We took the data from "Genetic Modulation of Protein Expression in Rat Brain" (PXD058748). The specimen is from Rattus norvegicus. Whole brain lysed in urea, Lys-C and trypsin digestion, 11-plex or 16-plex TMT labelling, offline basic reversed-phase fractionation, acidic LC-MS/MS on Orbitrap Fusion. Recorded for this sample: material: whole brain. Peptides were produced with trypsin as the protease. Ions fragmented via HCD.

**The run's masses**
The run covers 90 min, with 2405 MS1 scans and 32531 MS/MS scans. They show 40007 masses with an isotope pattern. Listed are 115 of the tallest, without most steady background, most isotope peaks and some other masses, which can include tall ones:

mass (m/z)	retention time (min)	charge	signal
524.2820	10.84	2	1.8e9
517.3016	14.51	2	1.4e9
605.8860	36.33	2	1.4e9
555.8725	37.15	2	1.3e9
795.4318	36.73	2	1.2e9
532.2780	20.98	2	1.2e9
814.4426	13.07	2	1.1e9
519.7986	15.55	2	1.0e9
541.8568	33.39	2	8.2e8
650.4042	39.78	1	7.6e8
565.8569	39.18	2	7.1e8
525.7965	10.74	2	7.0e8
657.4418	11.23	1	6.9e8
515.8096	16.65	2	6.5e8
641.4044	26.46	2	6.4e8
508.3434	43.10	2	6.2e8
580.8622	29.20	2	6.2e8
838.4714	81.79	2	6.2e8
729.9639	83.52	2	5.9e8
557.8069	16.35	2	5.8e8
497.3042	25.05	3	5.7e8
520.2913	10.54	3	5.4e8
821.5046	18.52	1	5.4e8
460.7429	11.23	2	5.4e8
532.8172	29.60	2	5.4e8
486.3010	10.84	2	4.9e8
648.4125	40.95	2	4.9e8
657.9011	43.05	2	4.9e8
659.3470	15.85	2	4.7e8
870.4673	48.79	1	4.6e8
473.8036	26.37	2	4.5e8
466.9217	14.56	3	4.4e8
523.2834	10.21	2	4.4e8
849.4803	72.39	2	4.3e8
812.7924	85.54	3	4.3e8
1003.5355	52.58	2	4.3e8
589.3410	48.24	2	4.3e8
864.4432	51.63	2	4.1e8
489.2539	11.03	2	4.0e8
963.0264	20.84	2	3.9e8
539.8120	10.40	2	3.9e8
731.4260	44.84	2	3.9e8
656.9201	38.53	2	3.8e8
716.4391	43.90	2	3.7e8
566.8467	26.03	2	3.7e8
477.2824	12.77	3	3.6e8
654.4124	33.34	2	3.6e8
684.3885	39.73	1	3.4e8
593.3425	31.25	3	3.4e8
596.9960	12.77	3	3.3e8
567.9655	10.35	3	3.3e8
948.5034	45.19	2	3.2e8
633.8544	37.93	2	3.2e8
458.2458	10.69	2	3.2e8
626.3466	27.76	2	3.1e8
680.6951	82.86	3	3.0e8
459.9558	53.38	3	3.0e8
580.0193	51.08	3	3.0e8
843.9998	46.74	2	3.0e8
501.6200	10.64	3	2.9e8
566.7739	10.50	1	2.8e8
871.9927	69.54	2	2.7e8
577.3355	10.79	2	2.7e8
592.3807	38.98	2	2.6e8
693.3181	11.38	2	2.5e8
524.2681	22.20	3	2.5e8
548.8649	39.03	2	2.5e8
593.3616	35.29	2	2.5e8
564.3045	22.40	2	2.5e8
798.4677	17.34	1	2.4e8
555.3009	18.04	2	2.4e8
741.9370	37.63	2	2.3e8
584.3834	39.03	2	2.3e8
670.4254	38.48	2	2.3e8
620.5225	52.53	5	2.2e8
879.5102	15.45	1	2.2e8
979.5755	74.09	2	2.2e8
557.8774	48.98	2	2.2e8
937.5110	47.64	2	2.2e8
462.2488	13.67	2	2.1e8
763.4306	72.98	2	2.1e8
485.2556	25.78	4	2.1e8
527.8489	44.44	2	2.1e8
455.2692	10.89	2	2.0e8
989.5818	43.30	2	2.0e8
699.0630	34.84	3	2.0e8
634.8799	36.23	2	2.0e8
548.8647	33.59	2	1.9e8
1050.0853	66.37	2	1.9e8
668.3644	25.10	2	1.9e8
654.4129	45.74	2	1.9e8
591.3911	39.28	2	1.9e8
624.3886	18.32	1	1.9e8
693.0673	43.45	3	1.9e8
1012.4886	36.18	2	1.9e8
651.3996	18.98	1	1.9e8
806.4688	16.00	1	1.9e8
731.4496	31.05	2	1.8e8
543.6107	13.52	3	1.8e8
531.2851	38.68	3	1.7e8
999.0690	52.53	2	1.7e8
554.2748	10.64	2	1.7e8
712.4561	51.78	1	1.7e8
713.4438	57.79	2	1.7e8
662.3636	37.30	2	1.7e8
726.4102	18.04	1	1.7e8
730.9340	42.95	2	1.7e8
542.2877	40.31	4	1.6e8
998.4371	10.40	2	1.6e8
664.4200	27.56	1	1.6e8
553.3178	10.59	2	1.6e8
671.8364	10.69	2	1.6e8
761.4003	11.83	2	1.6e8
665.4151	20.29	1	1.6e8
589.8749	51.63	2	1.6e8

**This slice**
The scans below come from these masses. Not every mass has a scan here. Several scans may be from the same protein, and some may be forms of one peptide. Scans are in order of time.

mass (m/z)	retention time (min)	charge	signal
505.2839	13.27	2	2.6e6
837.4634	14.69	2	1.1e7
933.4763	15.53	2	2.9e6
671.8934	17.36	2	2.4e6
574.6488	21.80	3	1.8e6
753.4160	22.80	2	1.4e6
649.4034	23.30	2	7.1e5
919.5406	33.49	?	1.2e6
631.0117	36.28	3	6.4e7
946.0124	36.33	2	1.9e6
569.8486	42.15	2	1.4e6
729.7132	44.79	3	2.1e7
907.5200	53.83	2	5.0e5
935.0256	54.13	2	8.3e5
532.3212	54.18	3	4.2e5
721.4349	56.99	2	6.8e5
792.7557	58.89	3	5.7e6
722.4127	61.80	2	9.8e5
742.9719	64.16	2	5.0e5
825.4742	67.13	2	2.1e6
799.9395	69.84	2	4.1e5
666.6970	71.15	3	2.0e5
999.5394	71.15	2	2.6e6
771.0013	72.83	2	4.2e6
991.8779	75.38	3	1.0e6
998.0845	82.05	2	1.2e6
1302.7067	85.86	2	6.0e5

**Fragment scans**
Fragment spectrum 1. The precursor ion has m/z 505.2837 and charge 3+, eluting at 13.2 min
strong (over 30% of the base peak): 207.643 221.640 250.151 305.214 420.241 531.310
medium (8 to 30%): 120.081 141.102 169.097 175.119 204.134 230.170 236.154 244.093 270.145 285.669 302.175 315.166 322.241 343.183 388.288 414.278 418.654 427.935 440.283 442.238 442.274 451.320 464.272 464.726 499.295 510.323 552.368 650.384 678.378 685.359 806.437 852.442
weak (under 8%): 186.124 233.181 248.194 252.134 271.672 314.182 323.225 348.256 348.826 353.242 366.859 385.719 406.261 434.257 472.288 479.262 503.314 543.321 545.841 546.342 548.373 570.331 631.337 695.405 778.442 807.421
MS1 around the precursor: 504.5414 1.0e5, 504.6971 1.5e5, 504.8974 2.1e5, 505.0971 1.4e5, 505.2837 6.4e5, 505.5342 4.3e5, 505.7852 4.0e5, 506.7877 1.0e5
Explained peaks: nothing assigned
Ranked matches: not identified

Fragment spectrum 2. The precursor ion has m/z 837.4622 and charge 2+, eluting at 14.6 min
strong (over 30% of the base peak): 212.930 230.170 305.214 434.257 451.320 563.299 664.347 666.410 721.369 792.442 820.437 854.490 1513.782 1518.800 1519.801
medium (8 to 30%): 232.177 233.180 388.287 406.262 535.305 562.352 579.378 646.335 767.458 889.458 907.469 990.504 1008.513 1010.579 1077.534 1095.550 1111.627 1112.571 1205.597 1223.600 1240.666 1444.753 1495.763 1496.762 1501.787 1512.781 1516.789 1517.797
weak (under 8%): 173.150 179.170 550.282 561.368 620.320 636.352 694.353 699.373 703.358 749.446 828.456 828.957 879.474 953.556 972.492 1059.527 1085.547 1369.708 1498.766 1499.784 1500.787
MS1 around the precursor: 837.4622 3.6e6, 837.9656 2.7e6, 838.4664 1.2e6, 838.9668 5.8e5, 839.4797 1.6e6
Explained peaks:
  451.320 y1 +K[TMTpro]
  579.378 y2 +Q
  666.410 y3 +S
  767.458 y4 +T
  854.490 y5 +S
  953.556 y6 +V
  1010.579 y7 +G
  1111.627 y8 +T
  1240.666 y9 +E
  434.257 b1 +[TMTpro]-E
  563.299 b2 +E
  664.347 b3 +T
  721.369 b4 +G
  820.437 b5 +V
  907.469 b6 +S
  1008.513 b7 +T
  1095.550 b8 +S
  1223.600 b9 +Q
  561.368 y2-H2O
  562.352 y2-NH3
  749.446 y4-H2O
  646.335 b3-H2O
  703.358 b4-H2O
  889.458 b6-H2O
  990.504 b7-H2O
  1077.534 b8-H2O
  1205.597 b9-H2O
  406.262 a1
  535.305 a2
  636.352 a3
  792.442 a5
  879.474 a6
  828.456 parent-H2O++
  828.957 parent-NH3++
  305.214 intact tag
Ranked matches: {"[TMTpro]-EETGVSTSQK[TMTpro]": "99%"}
Source protein: Mitochondrial import inner membrane translocase subunit Tim21 (Timm21, Q5U2X7)

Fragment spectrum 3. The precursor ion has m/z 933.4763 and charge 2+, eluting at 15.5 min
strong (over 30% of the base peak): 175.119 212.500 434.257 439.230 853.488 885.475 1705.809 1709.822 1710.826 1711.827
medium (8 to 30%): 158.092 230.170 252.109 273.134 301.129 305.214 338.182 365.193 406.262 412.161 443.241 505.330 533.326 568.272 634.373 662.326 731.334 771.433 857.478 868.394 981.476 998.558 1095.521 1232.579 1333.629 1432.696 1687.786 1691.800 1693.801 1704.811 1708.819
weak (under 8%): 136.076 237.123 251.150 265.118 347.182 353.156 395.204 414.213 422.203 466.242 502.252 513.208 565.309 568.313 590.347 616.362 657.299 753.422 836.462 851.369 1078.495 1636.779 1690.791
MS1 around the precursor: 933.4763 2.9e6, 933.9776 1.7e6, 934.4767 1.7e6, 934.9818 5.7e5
Explained peaks:
  175.119 y1 +R
  338.182 y2 +Y
  439.230 y3 +T
  568.272 y4 +E
  731.334 y5 +Y
  868.394 y6 +H
  981.476 y7 +I
  1095.521 y8 +N
  1232.579 y9 +H
  1333.629 y10 +T
  1432.696 y11 +V
  434.257 b1 +[TMTpro]-E
  533.326 b2 +V
  634.373 b3 +T
  771.433 b4 +H
  885.475 b5 +N
  998.558 b6 +I
  568.313 b7++ +H
  158.092 y1-NH3
  422.203 y3-NH3
  851.369 y6-NH3
  1078.495 y8-NH3
  616.362 b3-H2O
  753.422 b4-H2O
  406.262 a1
  505.330 a2
  857.478 a5
  237.123 internal-TY-CO
  251.150 internal-IH
  252.109 internal-HN
  265.118 internal-TY
  273.134 internal-HY-CO
  301.129 internal-HY
  353.156 internal-THN
  365.193 internal-HNI
  414.213 internal-IHY
  466.242 internal-THNI
  502.252 internal-HNIH
  136.076 Y immonium
  305.214 intact tag
Ranked matches: {"[TMTpro]-EVTHNIHYETYR": "99%"}
Source protein: Neuronal-specific septin-3 (Septin3, Q9WU34)

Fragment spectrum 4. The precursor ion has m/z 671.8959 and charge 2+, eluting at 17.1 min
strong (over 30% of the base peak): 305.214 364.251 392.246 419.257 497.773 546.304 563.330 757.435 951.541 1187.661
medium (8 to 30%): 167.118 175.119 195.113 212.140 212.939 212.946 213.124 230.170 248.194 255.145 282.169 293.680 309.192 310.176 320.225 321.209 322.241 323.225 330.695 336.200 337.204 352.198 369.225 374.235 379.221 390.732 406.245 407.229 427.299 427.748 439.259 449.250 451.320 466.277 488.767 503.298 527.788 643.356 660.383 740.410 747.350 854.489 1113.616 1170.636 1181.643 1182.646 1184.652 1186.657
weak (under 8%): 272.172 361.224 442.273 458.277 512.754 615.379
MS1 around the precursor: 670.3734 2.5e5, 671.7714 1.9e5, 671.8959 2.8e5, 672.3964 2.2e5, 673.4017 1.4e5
Explained peaks:
  175.119 y1 +R
  272.172 y2 +P
  369.225 y3 +P
  466.277 y4 +P
  563.330 y5 +P
  282.169 y5++
  660.383 y6 +P
  330.695 y6++
  757.435 y7 +P
  379.221 y7++
  854.489 y8 +P
  427.748 y8++
  951.541 y9 +P
  392.246 b1 +[TMTpro]-S
  255.145 y2-NH3
  352.198 y3-NH3
  449.250 y4-NH3
  546.304 y5-NH3
  643.356 y6-NH3
  740.410 y7-NH3
  364.251 a1
  167.118 internal-PP-CO
  195.113 internal-PP
  305.214 intact tag
Ranked matches: {"[TMTpro]-SPPPPPPPPR": "99%"}
Source protein: Enhancer trap locus 4 (Etl4, A0A8I6GEH8)

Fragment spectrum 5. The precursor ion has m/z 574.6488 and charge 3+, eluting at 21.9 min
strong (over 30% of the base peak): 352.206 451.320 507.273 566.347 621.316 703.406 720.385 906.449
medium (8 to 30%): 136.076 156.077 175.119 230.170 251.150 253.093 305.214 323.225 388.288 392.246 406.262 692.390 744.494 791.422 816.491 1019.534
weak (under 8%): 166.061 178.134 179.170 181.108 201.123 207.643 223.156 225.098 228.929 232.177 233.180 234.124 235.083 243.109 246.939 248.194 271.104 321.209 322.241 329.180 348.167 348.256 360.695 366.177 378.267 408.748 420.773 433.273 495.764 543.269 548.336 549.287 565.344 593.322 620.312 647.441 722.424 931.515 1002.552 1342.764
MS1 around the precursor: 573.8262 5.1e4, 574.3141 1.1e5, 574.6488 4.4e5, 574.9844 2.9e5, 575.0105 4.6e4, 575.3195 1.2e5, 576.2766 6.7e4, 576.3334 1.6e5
Explained peaks:
  175.119 y1 +R
  703.406 y6
  352.206 y6++
  816.491 y7 +I
  408.748 y7++
  931.515 y8 +D
  548.336 b3 +[TMTpro]-VGS
  791.422 b6 +DAG
  906.449 b7 +D
  1019.534 b8 +I
  329.180 internal-ISQ
  305.214 intact tag
Ranked matches: {"[TMTpro]-VGSDAGDISQLLSR": "70%", "[TMTpro]-VGSDGADISQLLSR": "20%"}
Source protein: Zinc finger protein 839 (Zfp839, F1M2B6), if the peptide is right

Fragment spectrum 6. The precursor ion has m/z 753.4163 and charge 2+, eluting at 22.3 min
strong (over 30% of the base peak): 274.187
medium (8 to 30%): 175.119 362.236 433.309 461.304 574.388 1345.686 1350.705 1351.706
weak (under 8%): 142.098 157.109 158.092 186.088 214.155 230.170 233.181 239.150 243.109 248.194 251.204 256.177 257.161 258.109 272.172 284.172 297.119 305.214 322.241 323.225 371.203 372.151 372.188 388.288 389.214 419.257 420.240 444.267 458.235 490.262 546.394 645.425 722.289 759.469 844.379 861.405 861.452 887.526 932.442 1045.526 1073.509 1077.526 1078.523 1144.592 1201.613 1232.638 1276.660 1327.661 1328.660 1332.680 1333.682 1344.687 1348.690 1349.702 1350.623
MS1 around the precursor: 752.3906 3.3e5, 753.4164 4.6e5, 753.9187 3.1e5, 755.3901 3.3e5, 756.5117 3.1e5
Explained peaks:
  175.119 y1 +R
  274.187 y2 +V
  389.214 y3 +D
  490.262 y4 +T
  861.405 y7 +NQE
  932.442 y8 +A
  1045.526 y9 +I
  1144.592 y10 +V
  362.236 b1 +[TMTpro]-G
  461.304 b2 +V
  574.388 b3 +I
  645.425 b4 +A
  759.469 b5 +N
  887.526 b6 +Q
  1232.638 b9 +ETD
  157.109 y1-H2O
  158.092 y1-NH3
  256.177 y2-H2O
  257.161 y2-NH3
  371.203 y3-H2O
  372.188 y3-NH3
  844.379 y7-NH3
  433.309 a2
  546.394 a3
  186.088 internal-AN
  243.109 internal-NQ
  258.109 internal-QE
  372.151 internal-NQE
  305.214 intact tag
Ranked matches: {"[TMTpro]-GVIANQETDVR": "99%"}
Source protein: Protein C-mannosyl-transferase DPY19L1 (Dpy19l1, D4AD75)

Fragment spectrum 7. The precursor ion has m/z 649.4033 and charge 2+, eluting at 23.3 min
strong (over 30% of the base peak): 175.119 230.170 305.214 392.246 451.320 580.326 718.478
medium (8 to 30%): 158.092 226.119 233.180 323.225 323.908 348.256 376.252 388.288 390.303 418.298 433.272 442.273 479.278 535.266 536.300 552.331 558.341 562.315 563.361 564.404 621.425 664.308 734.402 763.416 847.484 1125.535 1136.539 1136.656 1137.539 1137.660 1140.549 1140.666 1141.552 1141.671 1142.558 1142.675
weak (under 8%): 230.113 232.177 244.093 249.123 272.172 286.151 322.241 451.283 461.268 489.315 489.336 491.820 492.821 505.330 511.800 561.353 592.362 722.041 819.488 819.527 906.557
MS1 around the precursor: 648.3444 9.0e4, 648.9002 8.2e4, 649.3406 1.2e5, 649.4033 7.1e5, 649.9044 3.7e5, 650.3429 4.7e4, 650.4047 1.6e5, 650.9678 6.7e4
Explained peaks:
  451.320 y1 +K[TMTpro]
  564.404 y2 +L
  621.425 y3 +G
  718.478 y4 +P
  819.527 y5 +T
  906.557 y6 +S
  392.246 b1 +[TMTpro]-S
  479.278 b2 +S
  580.326 b3 +T
  734.402 b5 +PG
  847.484 b6 +L
  461.268 b2-H2O
  562.315 b3-H2O
  451.283 a2
  552.331 a3
  819.488 a6
  305.214 intact tag
Ranked matches: {"[TMTpro]-SSTPGLK[TMTpro]": "99%"}
Source protein: Transducin-like enhancer protein 3 (Tle3, Q9JIT3)

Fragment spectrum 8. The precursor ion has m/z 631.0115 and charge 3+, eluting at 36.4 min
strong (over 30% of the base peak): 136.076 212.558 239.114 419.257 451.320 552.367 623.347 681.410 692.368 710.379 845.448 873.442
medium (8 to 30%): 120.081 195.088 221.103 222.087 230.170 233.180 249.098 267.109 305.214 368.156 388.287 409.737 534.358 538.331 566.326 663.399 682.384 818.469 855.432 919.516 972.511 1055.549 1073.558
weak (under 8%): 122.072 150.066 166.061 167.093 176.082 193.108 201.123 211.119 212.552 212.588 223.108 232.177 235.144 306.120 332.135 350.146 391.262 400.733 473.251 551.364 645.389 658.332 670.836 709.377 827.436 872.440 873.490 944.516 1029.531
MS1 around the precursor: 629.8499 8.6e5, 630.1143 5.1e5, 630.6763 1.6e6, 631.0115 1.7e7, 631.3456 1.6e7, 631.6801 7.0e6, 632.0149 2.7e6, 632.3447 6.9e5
Explained peaks:
  451.320 y1 +K[TMTpro]
  552.367 y2 +T
  681.410 y3 +E
  818.469 y4 +H
  409.737 y4++
  919.516 y5 +T
  419.257 b1 +[TMTpro]-N
  566.326 b2 +F
  623.347 b3 +G
  710.379 b4 +S
  873.442 b5 +Y
  972.511 b6 +V
  1073.558 b7 +T
  534.358 y2-H2O
  663.399 y3-H2O
  400.733 y4-H2O++
  692.368 b4-H2O
  855.432 b5-H2O
  1055.549 b7-H2O
  391.262 a1
  538.331 a2
  682.384 a4
  845.448 a5
  944.516 a6
  201.123 internal-VT
  211.119 internal-TH-CO
  221.103 internal-TH-H2O
  239.114 internal-TH
  249.098 internal-HE-H2O
  267.109 internal-HE
  350.146 internal-THE-H2O
  368.156 internal-THE
  120.081 F immonium
  136.076 Y immonium
  305.214 intact tag
Ranked matches: {"[TMTpro]-NFGSYVTHETK[TMTpro]": "99%"}
Source protein: Dynein light chain 1, cytoplasmic (Dynll1, P63170) (or a close relative)

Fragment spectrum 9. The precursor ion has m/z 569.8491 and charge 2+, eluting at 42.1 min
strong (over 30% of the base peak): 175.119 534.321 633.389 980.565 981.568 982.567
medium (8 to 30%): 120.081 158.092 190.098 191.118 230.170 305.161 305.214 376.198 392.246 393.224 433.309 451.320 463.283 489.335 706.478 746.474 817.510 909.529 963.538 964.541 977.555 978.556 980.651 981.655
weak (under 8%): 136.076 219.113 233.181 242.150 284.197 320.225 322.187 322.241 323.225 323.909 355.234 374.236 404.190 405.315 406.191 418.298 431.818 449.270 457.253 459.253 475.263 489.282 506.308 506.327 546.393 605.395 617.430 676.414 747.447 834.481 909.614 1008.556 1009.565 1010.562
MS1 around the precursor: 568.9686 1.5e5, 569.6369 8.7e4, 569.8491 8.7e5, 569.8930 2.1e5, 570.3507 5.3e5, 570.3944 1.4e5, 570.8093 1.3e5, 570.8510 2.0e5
Explained peaks:
  175.119 y1 +R
  322.187 y2 +F
  393.224 y3 +A
  506.308 y4 +I
  676.414 y6 +AV
  747.447 y7 +A
  392.246 b1 +[TMTpro]-S
  463.283 b2 +A
  534.321 b3 +A
  633.389 b4 +V
  746.474 b5 +I
  817.510 b6 +A
  158.092 y1-NH3
  305.161 y2-NH3
  376.198 y3-NH3
  489.282 y4-NH3
  506.327 a3
  605.395 a4
  242.150 internal-AAV
  284.197 internal-AVI
  355.234 internal-AAVI
  120.081 F immonium
  305.214 intact tag
Ranked matches: {"[TMTpro]-SAAVIAFR": "99%"}
Source protein: Neurofibromin (Nf1, P97526)

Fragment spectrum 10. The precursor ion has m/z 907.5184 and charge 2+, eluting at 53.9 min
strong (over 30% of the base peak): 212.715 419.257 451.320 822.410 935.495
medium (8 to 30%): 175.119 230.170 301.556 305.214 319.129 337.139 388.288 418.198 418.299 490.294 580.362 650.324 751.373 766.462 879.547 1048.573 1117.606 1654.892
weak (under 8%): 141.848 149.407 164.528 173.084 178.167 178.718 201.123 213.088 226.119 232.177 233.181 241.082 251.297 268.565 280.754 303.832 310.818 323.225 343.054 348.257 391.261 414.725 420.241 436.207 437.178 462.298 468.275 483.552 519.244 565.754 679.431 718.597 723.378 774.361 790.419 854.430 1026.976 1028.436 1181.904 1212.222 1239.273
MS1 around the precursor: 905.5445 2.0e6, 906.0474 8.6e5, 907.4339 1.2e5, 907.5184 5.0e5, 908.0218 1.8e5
Explained peaks:
  451.320 y1 +K[TMTpro]
  580.362 y2 +E
  679.431 y3 +V
  766.462 y4 +S
  879.547 y5 +L
  419.257 b1 +[TMTpro]-N
  490.294 b2 +A
  650.324 b3 +C[Carbamidomethyl]
  751.373 b4 +T
  822.410 b5 +A
  935.495 b6 +I
  1048.573 b7 +L
  1117.606 b8-H2O
  391.261 a1
  462.298 a2
  723.378 a4
  305.214 intact tag
Ranked matches: {"[TMTpro]-NAC[Carbamidomethyl]TAILSVEK[TMTpro]": "99%"}
Source protein: Methyltransferase 22, Kin17 lysine (Mettl22, D3Z9R2)

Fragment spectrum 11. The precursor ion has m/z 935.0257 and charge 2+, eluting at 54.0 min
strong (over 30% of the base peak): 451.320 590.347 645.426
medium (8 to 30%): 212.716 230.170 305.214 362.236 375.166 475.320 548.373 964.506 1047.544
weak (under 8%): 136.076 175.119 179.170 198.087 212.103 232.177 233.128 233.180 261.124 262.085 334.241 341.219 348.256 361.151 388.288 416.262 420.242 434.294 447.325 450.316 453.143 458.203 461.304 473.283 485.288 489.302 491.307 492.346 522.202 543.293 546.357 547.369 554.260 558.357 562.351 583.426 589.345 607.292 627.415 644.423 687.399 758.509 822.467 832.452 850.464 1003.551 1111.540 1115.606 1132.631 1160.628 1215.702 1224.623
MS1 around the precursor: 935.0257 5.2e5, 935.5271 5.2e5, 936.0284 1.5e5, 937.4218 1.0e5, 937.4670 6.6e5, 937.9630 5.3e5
Explained peaks:
  451.320 y1 +K[TMTpro]
  548.373 y2 +P
  645.426 y3 +P
  758.509 y4 +L
  362.236 b1 +[TMTpro]-G
  475.320 b2 +L
  590.347 b3 +D
  687.399 b4 +P
  850.464 b5 +Y
  964.506 b6 +N
  1111.540 b7 +M[Oxidation]
  1224.623 b8 +L
  434.294 y1-NH3
  627.415 y3-H2O
  1215.702 y8-CH4SO
  832.452 b5-H2O
  1047.544 b7-CH4SO
  1160.628 b8-CH4SO
  334.241 a1
  447.325 a2
  562.351 a3
  822.467 a5
  233.128 internal-PY-CO
  261.124 internal-PY
  262.085 internal-NM[Oxidation]
  375.166 internal-PYN
  522.202 internal-PYNM[Oxidation]
  136.076 Y immonium
  305.214 intact tag
Ranked matches: {"[TMTpro]-GLDPYNM[Oxidation]LPPK[TMTpro]": "99%"}
Source protein: Cytochrome c oxidase subunit 5B, mitochondrial (Cox5b, P12075)

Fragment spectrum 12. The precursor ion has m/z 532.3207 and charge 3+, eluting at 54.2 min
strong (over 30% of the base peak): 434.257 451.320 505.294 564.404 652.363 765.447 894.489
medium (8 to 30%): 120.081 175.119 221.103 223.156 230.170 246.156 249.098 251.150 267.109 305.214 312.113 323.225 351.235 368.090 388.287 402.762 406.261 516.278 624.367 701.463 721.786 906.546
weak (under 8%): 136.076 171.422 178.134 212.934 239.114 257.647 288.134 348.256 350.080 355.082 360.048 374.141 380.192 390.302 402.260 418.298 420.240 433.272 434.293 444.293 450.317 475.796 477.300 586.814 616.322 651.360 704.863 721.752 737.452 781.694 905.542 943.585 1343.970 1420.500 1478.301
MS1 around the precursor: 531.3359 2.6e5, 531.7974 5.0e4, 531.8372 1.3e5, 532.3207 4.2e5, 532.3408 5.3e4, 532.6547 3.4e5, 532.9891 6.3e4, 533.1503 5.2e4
Explained peaks:
  451.320 y1 +K[TMTpro]
  564.404 y2 +L
  701.463 y3 +H
  351.235 y3++
  943.585 y5 +LE
  434.257 b1 +[TMTpro]-E
  505.294 b2 +A
  652.363 b3 +F
  765.447 b4 +L
  894.489 b5 +E
  516.278 b6++ +H
  434.293 y1-NH3
  406.261 a1
  477.300 a2
  624.367 a3
  737.452 a4
  223.156 internal-HL-CO
  239.114 internal-EH-CO
  249.098 internal-EH-H2O
  251.150 internal-HL
  267.109 internal-EH
  380.192 internal-LEH
  120.081 F immonium
  305.214 intact tag
Ranked matches: {"[TMTpro]-EAFLEHLK[TMTpro]": "99%"}
Source protein: Enhancer trap locus 4 (Etl4, A0A8I6GEH8)

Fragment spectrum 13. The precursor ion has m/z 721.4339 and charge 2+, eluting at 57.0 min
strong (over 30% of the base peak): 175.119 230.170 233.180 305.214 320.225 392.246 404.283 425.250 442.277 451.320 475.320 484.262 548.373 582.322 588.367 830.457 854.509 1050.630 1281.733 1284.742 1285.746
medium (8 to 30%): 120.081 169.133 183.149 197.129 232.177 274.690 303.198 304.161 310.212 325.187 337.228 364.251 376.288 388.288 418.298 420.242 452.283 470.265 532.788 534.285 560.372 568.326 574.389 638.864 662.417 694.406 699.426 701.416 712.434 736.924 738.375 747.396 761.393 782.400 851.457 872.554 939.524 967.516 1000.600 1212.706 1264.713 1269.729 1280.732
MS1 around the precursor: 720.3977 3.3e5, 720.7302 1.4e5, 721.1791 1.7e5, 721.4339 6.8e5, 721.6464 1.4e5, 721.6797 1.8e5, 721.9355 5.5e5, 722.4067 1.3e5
Explained peaks:
  175.119 y1 +R
  442.277 y4 +PGL
  854.509 y8
  1050.630 y10 +PV
  392.246 b1 +[TMTpro]-S
  588.367 b3 +PV
  1000.600 b7
  425.250 y4-NH3
  364.251 a1
  560.372 a3
  712.434 parent-H2O++
  305.214 intact tag
Ranked matches: {"[TMTpro]-SPVPTTLPGLR": "90%"}
Source protein: Tensin 2 (Tns2, A0A8I6AQ81)

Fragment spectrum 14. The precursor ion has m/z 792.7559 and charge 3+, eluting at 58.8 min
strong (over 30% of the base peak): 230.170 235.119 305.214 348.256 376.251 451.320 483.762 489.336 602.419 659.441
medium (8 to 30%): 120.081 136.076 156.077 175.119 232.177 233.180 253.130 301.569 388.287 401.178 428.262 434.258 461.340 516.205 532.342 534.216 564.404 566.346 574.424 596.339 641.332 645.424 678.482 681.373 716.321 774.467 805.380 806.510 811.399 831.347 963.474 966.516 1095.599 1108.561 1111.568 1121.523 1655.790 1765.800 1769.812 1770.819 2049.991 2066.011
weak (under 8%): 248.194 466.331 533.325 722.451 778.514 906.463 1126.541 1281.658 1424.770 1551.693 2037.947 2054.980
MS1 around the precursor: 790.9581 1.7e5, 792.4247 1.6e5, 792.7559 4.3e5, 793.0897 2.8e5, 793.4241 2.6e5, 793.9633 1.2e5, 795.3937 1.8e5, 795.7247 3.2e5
Explained peaks:
  451.320 y1 +K[TMTpro]
  566.346 y2 +D
  681.373 y3 +D
  966.516 y5 +RE
  483.762 y5++
  1281.658 y8 +VTD
  641.332 y8++
  376.251 b1 +[TMTpro]-A
  489.336 b2 +L
  602.419 b3 +L
  659.441 b4 +G
  806.510 b5 +F
  1095.599 b8 +SSD
  963.474 b15++
  348.256 a1
  461.340 a2
  574.424 a3
  778.514 a5
  401.178 internal-DRE
  516.205 internal-DRED
  120.081 F immonium
  305.214 intact tag
Ranked matches: {"[TMTpro]-ALLGFSSDVTDREDDK[TMTpro]": "99%"}
Source protein: Striatin (Strn, P70483)

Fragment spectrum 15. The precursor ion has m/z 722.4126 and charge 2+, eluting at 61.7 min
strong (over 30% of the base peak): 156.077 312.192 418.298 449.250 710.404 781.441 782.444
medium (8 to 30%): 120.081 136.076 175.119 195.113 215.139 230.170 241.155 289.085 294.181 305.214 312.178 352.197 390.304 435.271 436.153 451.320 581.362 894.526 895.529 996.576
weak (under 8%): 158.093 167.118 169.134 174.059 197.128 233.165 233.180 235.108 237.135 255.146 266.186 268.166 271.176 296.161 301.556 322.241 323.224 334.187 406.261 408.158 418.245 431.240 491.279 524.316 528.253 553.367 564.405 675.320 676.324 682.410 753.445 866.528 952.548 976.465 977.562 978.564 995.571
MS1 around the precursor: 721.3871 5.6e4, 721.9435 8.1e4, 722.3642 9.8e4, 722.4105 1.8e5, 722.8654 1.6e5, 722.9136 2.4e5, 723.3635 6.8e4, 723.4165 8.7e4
Explained peaks:
  156.077 y1 +H
  255.146 y2 +V
  352.197 y3 +P
  449.250 y4 +P
  418.298 b1 +[TMTpro]-L
  581.362 b2 +Y
  710.404 b3 +E
  781.441 b4 +A
  894.526 b5 +L
  995.571 b6 +T
  237.135 y2-H2O
  334.187 y3-H2O
  431.240 y4-H2O
  977.562 b6-H2O
  390.304 a1
  553.367 a2
  682.410 a3
  753.445 a4
  866.528 a5
  167.118 internal-PP-CO
  169.134 internal-PV-CO
  195.113 internal-PP
  197.128 internal-PV
  215.139 internal-LT
  294.181 internal-PPV
  296.161 internal-TPP
  312.192 internal-LTP
  136.076 Y immonium
  305.214 intact tag
  782.444 b4 iso1
  978.564 b6-H2O iso1
Ranked matches: {"[TMTpro]-LYEALTPPVH": "99%"}
Source protein: Cleavage and polyadenylation specificity factor subunit 3 (Cpsf3, A6HAV9)

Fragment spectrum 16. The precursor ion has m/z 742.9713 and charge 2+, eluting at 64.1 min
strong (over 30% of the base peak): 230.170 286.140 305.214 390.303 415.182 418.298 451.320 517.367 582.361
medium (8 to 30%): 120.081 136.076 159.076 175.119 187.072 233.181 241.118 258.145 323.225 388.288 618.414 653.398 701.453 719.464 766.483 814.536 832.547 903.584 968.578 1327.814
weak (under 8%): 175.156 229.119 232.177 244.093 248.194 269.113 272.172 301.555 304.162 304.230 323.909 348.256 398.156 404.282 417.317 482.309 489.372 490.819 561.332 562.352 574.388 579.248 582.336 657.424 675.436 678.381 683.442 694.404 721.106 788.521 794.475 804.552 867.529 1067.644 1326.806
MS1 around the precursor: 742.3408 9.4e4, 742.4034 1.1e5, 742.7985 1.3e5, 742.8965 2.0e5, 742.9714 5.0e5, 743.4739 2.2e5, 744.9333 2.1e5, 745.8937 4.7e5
Explained peaks:
  451.320 y1 +K[TMTpro]
  582.361 y2 +M
  653.398 y3 +A
  766.483 y4 +L
  867.529 y5 +T
  968.578 y6 +T
  1067.644 y7 +V
  418.298 b1 +[TMTpro]-I
  517.367 b2 +V
  618.414 b3 +T
  719.464 b4 +T
  832.547 b5 +L
  903.584 b6 +A
  701.453 b4-H2O
  814.536 b5-H2O
  390.303 a1
  489.372 a2
  804.552 a5
  305.214 intact tag
Ranked matches: {"[TMTpro]-IVTTLAMK[TMTpro]": "99%"}
Source protein: Fibronectin type III and SPRY domain-containing protein 1 (Fsd1, A0A9K3Y875)

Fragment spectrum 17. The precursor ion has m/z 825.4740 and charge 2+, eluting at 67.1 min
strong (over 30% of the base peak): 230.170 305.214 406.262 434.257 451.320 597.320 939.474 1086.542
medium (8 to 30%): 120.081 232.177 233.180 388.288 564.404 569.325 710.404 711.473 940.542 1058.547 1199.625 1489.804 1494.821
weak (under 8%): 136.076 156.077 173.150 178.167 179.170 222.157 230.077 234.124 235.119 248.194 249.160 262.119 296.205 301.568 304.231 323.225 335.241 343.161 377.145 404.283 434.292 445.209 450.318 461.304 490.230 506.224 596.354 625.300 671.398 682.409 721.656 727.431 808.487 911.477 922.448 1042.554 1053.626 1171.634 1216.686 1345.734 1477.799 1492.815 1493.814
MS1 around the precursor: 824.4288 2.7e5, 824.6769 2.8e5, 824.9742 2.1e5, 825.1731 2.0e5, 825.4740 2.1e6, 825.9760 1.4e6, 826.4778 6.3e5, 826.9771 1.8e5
Explained peaks:
  451.320 y1 +K[TMTpro]
  564.404 y2 +I
  711.473 y3 +F
  940.542 y5 +DN
  1053.626 y6 +L
  1216.686 y7 +Y
  434.257 b1 +[TMTpro]-E
  597.320 b2 +Y
  710.404 b3 +L
  939.474 b5 +DN
  1086.542 b6 +F
  1199.625 b7 +I
  434.292 y1-NH3
  808.487 y4-NH3
  922.448 b5-NH3
  406.262 a1
  569.325 a2
  682.409 a3
  911.477 a5
  1058.547 a6
  1171.634 a7
  230.077 internal-DN
  234.124 internal-NF-CO
  262.119 internal-NF
  343.161 internal-LDN
  377.145 internal-DNF
  490.230 internal-LDNF
  506.224 internal-YLDN
  120.081 F immonium
  136.076 Y immonium
  305.214 intact tag
Ranked matches: {"[TMTpro]-EYLDNFIK[TMTpro]": "99%"}
Source protein: Serine/threonine-protein kinase PAK 5 (Pak5, D4A280)

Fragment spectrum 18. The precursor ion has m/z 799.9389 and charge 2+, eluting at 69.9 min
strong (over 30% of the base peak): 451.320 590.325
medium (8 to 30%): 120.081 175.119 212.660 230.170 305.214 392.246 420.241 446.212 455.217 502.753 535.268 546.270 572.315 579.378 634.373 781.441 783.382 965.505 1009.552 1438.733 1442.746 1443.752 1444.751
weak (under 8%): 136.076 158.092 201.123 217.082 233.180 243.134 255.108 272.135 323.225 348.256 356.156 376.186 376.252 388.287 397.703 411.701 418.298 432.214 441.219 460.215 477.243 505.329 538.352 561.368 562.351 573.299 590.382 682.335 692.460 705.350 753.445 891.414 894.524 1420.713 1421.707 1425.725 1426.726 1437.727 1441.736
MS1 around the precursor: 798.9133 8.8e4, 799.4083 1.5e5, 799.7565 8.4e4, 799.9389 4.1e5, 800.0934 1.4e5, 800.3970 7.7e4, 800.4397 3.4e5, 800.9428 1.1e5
Explained peaks:
  175.119 y1 +R
  477.243 y4 +STN
  590.325 y5 +L
  705.350 y6 +D
  965.505 y8 +FL
  392.246 b1 +[TMTpro]-S
  505.329 b2 +L
  634.373 b3 +E
  781.441 b4 +F
  894.524 b5 +L
  1009.552 b6 +D
  158.092 y1-NH3
  272.135 y2-NH3
  460.215 y4-NH3
  572.315 y5-H2O
  573.299 y5-NH3
  753.445 a4
  376.186 internal-FLD
  120.081 F immonium
  305.214 intact tag
Ranked matches: {"[TMTpro]-SLEFLDLSTNR": "99%"}
Source protein: Leucine-rich repeat transmembrane neuronal protein 2 (Lrrtm2, D4A7P2)

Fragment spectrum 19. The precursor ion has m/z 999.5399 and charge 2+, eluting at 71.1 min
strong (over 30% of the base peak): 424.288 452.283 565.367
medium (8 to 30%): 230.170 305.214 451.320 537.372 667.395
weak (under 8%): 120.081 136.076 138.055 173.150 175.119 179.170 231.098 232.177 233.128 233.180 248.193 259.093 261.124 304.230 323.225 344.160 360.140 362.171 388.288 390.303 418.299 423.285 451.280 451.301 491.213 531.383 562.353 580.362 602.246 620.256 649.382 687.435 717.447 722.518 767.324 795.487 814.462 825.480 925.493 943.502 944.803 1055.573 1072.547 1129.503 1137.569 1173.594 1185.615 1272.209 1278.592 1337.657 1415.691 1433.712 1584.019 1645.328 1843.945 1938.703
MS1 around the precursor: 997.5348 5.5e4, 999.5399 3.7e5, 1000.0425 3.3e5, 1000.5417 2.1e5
Explained peaks:
  451.320 y1 +K[TMTpro]
  580.362 y2 +E
  667.395 y3 +S
  814.462 y4 +F
  943.502 y5 +E
  1072.547 y6 +E
  1173.594 y7 +T
  1433.712 y9 +PY
  452.283 b1 +[TMTpro]-F
  565.367 b2 +I
  825.480 b4 +PY
  1055.573 b6 +TE
  562.353 y2-H2O
  649.382 y3-H2O
  925.493 y5-H2O
  1415.691 y9-H2O
  424.288 a1
  537.372 a2
  231.098 internal-TE
  233.128 internal-PY-CO
  259.093 internal-EE
  261.124 internal-PY
  344.160 internal-PYT-H2O
  360.140 internal-TEE
  362.171 internal-PYT
  491.213 internal-PYTE
  620.256 internal-PYTEE
  767.324 internal-PYTEEF
  120.081 F immonium
  136.076 Y immonium
  305.214 intact tag
Ranked matches: {"[TMTpro]-FIPYTEEFSEK[TMTpro]": "99%"}
Source protein: SEC23-interacting protein (Sec23ip, A6IA18)

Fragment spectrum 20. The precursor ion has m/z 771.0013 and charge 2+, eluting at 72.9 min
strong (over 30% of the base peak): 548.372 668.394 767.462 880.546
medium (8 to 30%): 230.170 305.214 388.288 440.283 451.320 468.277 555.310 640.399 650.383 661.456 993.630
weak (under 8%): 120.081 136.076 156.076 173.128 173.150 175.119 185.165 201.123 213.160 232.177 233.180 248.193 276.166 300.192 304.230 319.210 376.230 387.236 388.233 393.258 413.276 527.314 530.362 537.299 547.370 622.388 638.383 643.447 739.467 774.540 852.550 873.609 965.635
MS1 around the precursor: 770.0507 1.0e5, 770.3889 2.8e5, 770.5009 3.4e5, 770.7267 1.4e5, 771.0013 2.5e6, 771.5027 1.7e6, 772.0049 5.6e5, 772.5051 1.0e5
Explained peaks:
  451.320 y1 +K[TMTpro]
  548.372 y2 +P
  661.456 y3 +I
  774.540 y4 +I
  873.609 y5 +V
  468.277 b1 +[TMTpro]-Y
  555.310 b2 +S
  668.394 b3 +L
  767.462 b4 +V
  880.546 b5 +I
  993.630 b6 +I
  530.362 y2-H2O
  643.447 y3-H2O
  537.299 b2-H2O
  650.383 b3-H2O
  440.283 a1
  527.314 a2
  640.399 a3
  739.467 a4
  852.550 a5
  965.635 a6
  173.128 internal-SL-CO
  185.165 internal-LV-CO
  201.123 internal-SL
  213.160 internal-LV
  300.192 internal-SLV
  413.276 internal-SLVI
  136.076 Y immonium
  305.214 intact tag
Ranked matches: {"[TMTpro]-YSLVIIPK[TMTpro]": "99%"}
Source protein: Mitochondrial pyruvate carrier 2 (Mpc2, P38718)

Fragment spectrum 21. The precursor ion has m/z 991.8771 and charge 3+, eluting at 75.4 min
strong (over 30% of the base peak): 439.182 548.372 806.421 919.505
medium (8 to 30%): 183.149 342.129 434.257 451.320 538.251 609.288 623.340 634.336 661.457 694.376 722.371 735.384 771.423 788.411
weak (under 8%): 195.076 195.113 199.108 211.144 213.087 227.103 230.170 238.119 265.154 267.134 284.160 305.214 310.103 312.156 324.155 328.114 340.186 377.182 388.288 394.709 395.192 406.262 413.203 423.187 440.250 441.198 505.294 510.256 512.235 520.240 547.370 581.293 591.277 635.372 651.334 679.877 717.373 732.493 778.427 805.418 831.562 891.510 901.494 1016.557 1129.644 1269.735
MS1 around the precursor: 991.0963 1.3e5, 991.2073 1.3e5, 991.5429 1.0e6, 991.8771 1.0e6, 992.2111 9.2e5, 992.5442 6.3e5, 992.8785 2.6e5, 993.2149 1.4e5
Explained peaks:
  451.320 y1 +K[TMTpro]
  548.372 y2 +P
  661.457 y3 +L
  732.493 y4 +A
  831.562 y5 +V
  1269.735 y9
  635.372 y9++
  434.257 b1 +[TMTpro]-E
  505.294 b2 +A
  634.336 b3 +E
  735.384 b4 +T
  806.421 b5 +A
  919.505 b6 +L
  1016.557 b7 +P
  1129.644 b8 +I
  717.373 b4-H2O
  788.411 b5-H2O
  901.494 b6-H2O
  406.262 a1
  778.427 a5
  891.510 a6
  183.149 internal-LP-CO
  195.113 internal-PP
  199.108 internal-PE-CO
  211.144 internal-LP
  227.103 internal-PE
  324.155 internal-PPE
  340.186 internal-PIE
  342.129 internal-PED
  395.192 internal-APPE
  439.182 internal-PPED
  441.198 internal-PEDV
  512.235 internal-PEDVA
  538.251 internal-PPEDV
  609.288 internal-PPEDVA
  305.214 intact tag
Ranked matches: {"[TMTpro]-EAETALPIEM[Oxidation]DLAPPEDVALPK[TMTpro]": "90%"}
Source protein: Microtubule-associated protein 4 (Map4, Q5M7W5)

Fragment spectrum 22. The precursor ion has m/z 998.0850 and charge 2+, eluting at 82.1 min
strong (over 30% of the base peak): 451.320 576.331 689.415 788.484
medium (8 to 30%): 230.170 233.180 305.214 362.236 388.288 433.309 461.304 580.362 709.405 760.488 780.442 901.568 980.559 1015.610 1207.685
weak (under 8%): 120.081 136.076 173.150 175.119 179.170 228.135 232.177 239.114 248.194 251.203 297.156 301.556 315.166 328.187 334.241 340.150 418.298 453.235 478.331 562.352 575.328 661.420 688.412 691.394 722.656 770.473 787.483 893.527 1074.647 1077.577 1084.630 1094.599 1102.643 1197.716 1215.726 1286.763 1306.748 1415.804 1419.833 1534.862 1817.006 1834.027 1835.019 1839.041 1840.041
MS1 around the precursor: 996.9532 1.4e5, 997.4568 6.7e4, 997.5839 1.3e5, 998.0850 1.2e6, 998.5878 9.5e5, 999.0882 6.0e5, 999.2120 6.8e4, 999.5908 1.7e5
Explained peaks:
  451.320 y1 +K[TMTpro]
  580.362 y2 +E
  709.405 y3 +E
  780.442 y4 +A
  893.527 y5 +L
  980.559 y6 +S
  1094.599 y7 +N
  1207.685 y8 +L
  1306.748 y9 +V
  1419.833 y10 +L
  1534.862 y11 +D
  362.236 b1 +[TMTpro]-G
  461.304 b2 +V
  576.331 b3 +D
  689.415 b4 +L
  788.484 b5 +V
  901.568 b6 +L
  1015.610 b7 +N
  1102.643 b8 +S
  1215.726 b9 +L
  1286.763 b10 +A
  1415.804 b11 +E
  562.352 y2-H2O
  691.394 y3-H2O
  1077.577 y7-NH3
  770.473 b5-H2O
  1084.630 b8-H2O
  1197.716 b9-H2O
  334.241 a1
  433.309 a2
  661.420 a4
  760.488 a5
  1074.647 a8
  228.135 internal-LN
  297.156 internal-LNS-H2O
  315.166 internal-LNS
  328.187 internal-VDL
  305.214 intact tag
Ranked matches: {"[TMTpro]-GVDLVLNSLAEEK[TMTpro]": "99%"}
Source protein: Fatty acid synthase (Fasn, P12785)

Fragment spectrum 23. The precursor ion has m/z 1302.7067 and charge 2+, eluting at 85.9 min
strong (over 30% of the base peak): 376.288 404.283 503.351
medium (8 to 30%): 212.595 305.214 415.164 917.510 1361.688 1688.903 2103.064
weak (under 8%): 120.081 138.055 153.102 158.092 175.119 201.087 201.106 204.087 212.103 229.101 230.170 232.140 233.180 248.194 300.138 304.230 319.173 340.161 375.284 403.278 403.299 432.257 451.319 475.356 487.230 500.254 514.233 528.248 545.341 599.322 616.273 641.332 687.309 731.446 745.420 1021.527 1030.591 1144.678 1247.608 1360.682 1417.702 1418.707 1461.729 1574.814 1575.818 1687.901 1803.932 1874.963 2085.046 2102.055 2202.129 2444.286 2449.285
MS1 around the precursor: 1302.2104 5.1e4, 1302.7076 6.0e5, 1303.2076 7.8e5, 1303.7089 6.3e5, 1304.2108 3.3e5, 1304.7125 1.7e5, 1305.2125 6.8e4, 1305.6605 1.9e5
Explained peaks:
  175.119 y1 +R
  232.140 y2 +G
  319.173 y3 +S
  432.257 y4 +L
  545.341 y5 +L
  745.420 y7 +AE
  1021.527 y9 +FE
  1360.682 y12 +PNQ
  1461.729 y13 +T
  1574.814 y14 +I
  1687.901 y15 +I
  2102.055 y19
  404.283 b1 +[TMTpro]-V
  503.351 b2 +V
  731.446 b4 +PM
  917.510 b6 +AD
  1030.591 b7 +I
  158.092 y1-NH3
  2085.046 y19-NH3
  376.288 a1
  475.356 a2
  201.087 internal-EA
  201.106 internal-PM-CO
  212.103 internal-PN
  229.101 internal-PM
  300.138 internal-PMA
  340.161 internal-PNQ
  415.164 internal-PMAD
  487.230 internal-PNQF
  528.248 internal-PMADI
  616.273 internal-PNQFE
  641.332 internal-PMADII
  687.309 internal-PNQFEA
  120.081 F immonium
  305.214 intact tag
  1361.688 y12 iso1
  1575.818 y14 iso1
Ranked matches: {"[TMTpro]-VVPMADIITPNQFEAELLSGR": "99%"}
Source protein: Pyridoxal kinase (Pdxk, O35331)

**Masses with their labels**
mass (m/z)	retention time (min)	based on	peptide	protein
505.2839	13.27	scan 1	not assigned	-
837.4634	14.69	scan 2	[TMTpro]-EETGVSTSQK[TMTpro]	Timm21
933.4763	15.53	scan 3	[TMTpro]-EVTHNIHYETYR	Septin3
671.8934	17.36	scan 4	[TMTpro]-SPPPPPPPPR	Etl4
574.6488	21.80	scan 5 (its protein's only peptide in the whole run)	[TMTpro]-VGSDAGDISQLLSR (uncertain)	Zfp839, if the peptide is right (rests on one peptide)
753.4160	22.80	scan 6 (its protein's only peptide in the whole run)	[TMTpro]-GVIANQETDVR	Dpy19l1 (rests on one peptide)
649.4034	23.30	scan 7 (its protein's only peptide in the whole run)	[TMTpro]-SSTPGLK[TMTpro]	Tle3 (rests on one peptide)
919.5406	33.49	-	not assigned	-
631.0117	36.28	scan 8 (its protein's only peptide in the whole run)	[TMTpro]-NFGSYVTHETK[TMTpro]	Dynll1 (or a close relative) (rests on one peptide)
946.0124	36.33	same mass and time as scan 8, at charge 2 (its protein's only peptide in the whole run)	[TMTpro]-NFGSYVTHETK[TMTpro]	Dynll1 (or a close relative) (rests on one peptide)
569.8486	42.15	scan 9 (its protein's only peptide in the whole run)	[TMTpro]-SAAVIAFR	Nf1 (rests on one peptide)
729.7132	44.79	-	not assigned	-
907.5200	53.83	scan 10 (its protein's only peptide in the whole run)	[TMTpro]-NAC[Carbamidomethyl]TAILSVEK[TMTpro]	Mettl22 (rests on one peptide)
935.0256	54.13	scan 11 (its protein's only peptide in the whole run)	[TMTpro]-GLDPYNM[Oxidation]LPPK[TMTpro]	Cox5b (rests on one peptide)
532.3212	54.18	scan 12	[TMTpro]-EAFLEHLK[TMTpro]	Etl4
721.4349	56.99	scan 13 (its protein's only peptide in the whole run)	[TMTpro]-SPVPTTLPGLR	Tns2 (rests on one peptide)
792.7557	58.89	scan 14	[TMTpro]-ALLGFSSDVTDREDDK[TMTpro]	Strn
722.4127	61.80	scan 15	[TMTpro]-LYEALTPPVH	Cpsf3
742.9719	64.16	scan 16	[TMTpro]-IVTTLAMK[TMTpro]	Fsd1
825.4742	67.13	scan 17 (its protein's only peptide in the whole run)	[TMTpro]-EYLDNFIK[TMTpro]	Pak5 (rests on one peptide)
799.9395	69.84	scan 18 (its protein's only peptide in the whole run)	[TMTpro]-SLEFLDLSTNR	Lrrtm2 (rests on one peptide)
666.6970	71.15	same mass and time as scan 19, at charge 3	[TMTpro]-FIPYTEEFSEK[TMTpro]	Sec23ip
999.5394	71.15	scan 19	[TMTpro]-FIPYTEEFSEK[TMTpro]	Sec23ip
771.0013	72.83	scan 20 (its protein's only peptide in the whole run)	[TMTpro]-YSLVIIPK[TMTpro]	Mpc2 (rests on one peptide)
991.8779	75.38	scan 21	[TMTpro]-EAETALPIEM[Oxidation]DLAPPEDVALPK[TMTpro]	Map4
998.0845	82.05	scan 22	[TMTpro]-GVDLVLNSLAEEK[TMTpro]	Fasn
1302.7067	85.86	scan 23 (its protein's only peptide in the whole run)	[TMTpro]-VVPMADIITPNQFEAELLSGR	Pdxk (rests on one peptide)

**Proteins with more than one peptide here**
- Scans 4 and 12: 2 peptides of Enhancer trap locus 4 (Etl4, A0A8I6GEH8). These scans cover residues 143-150 and 1099-1108 of its 1992 residues.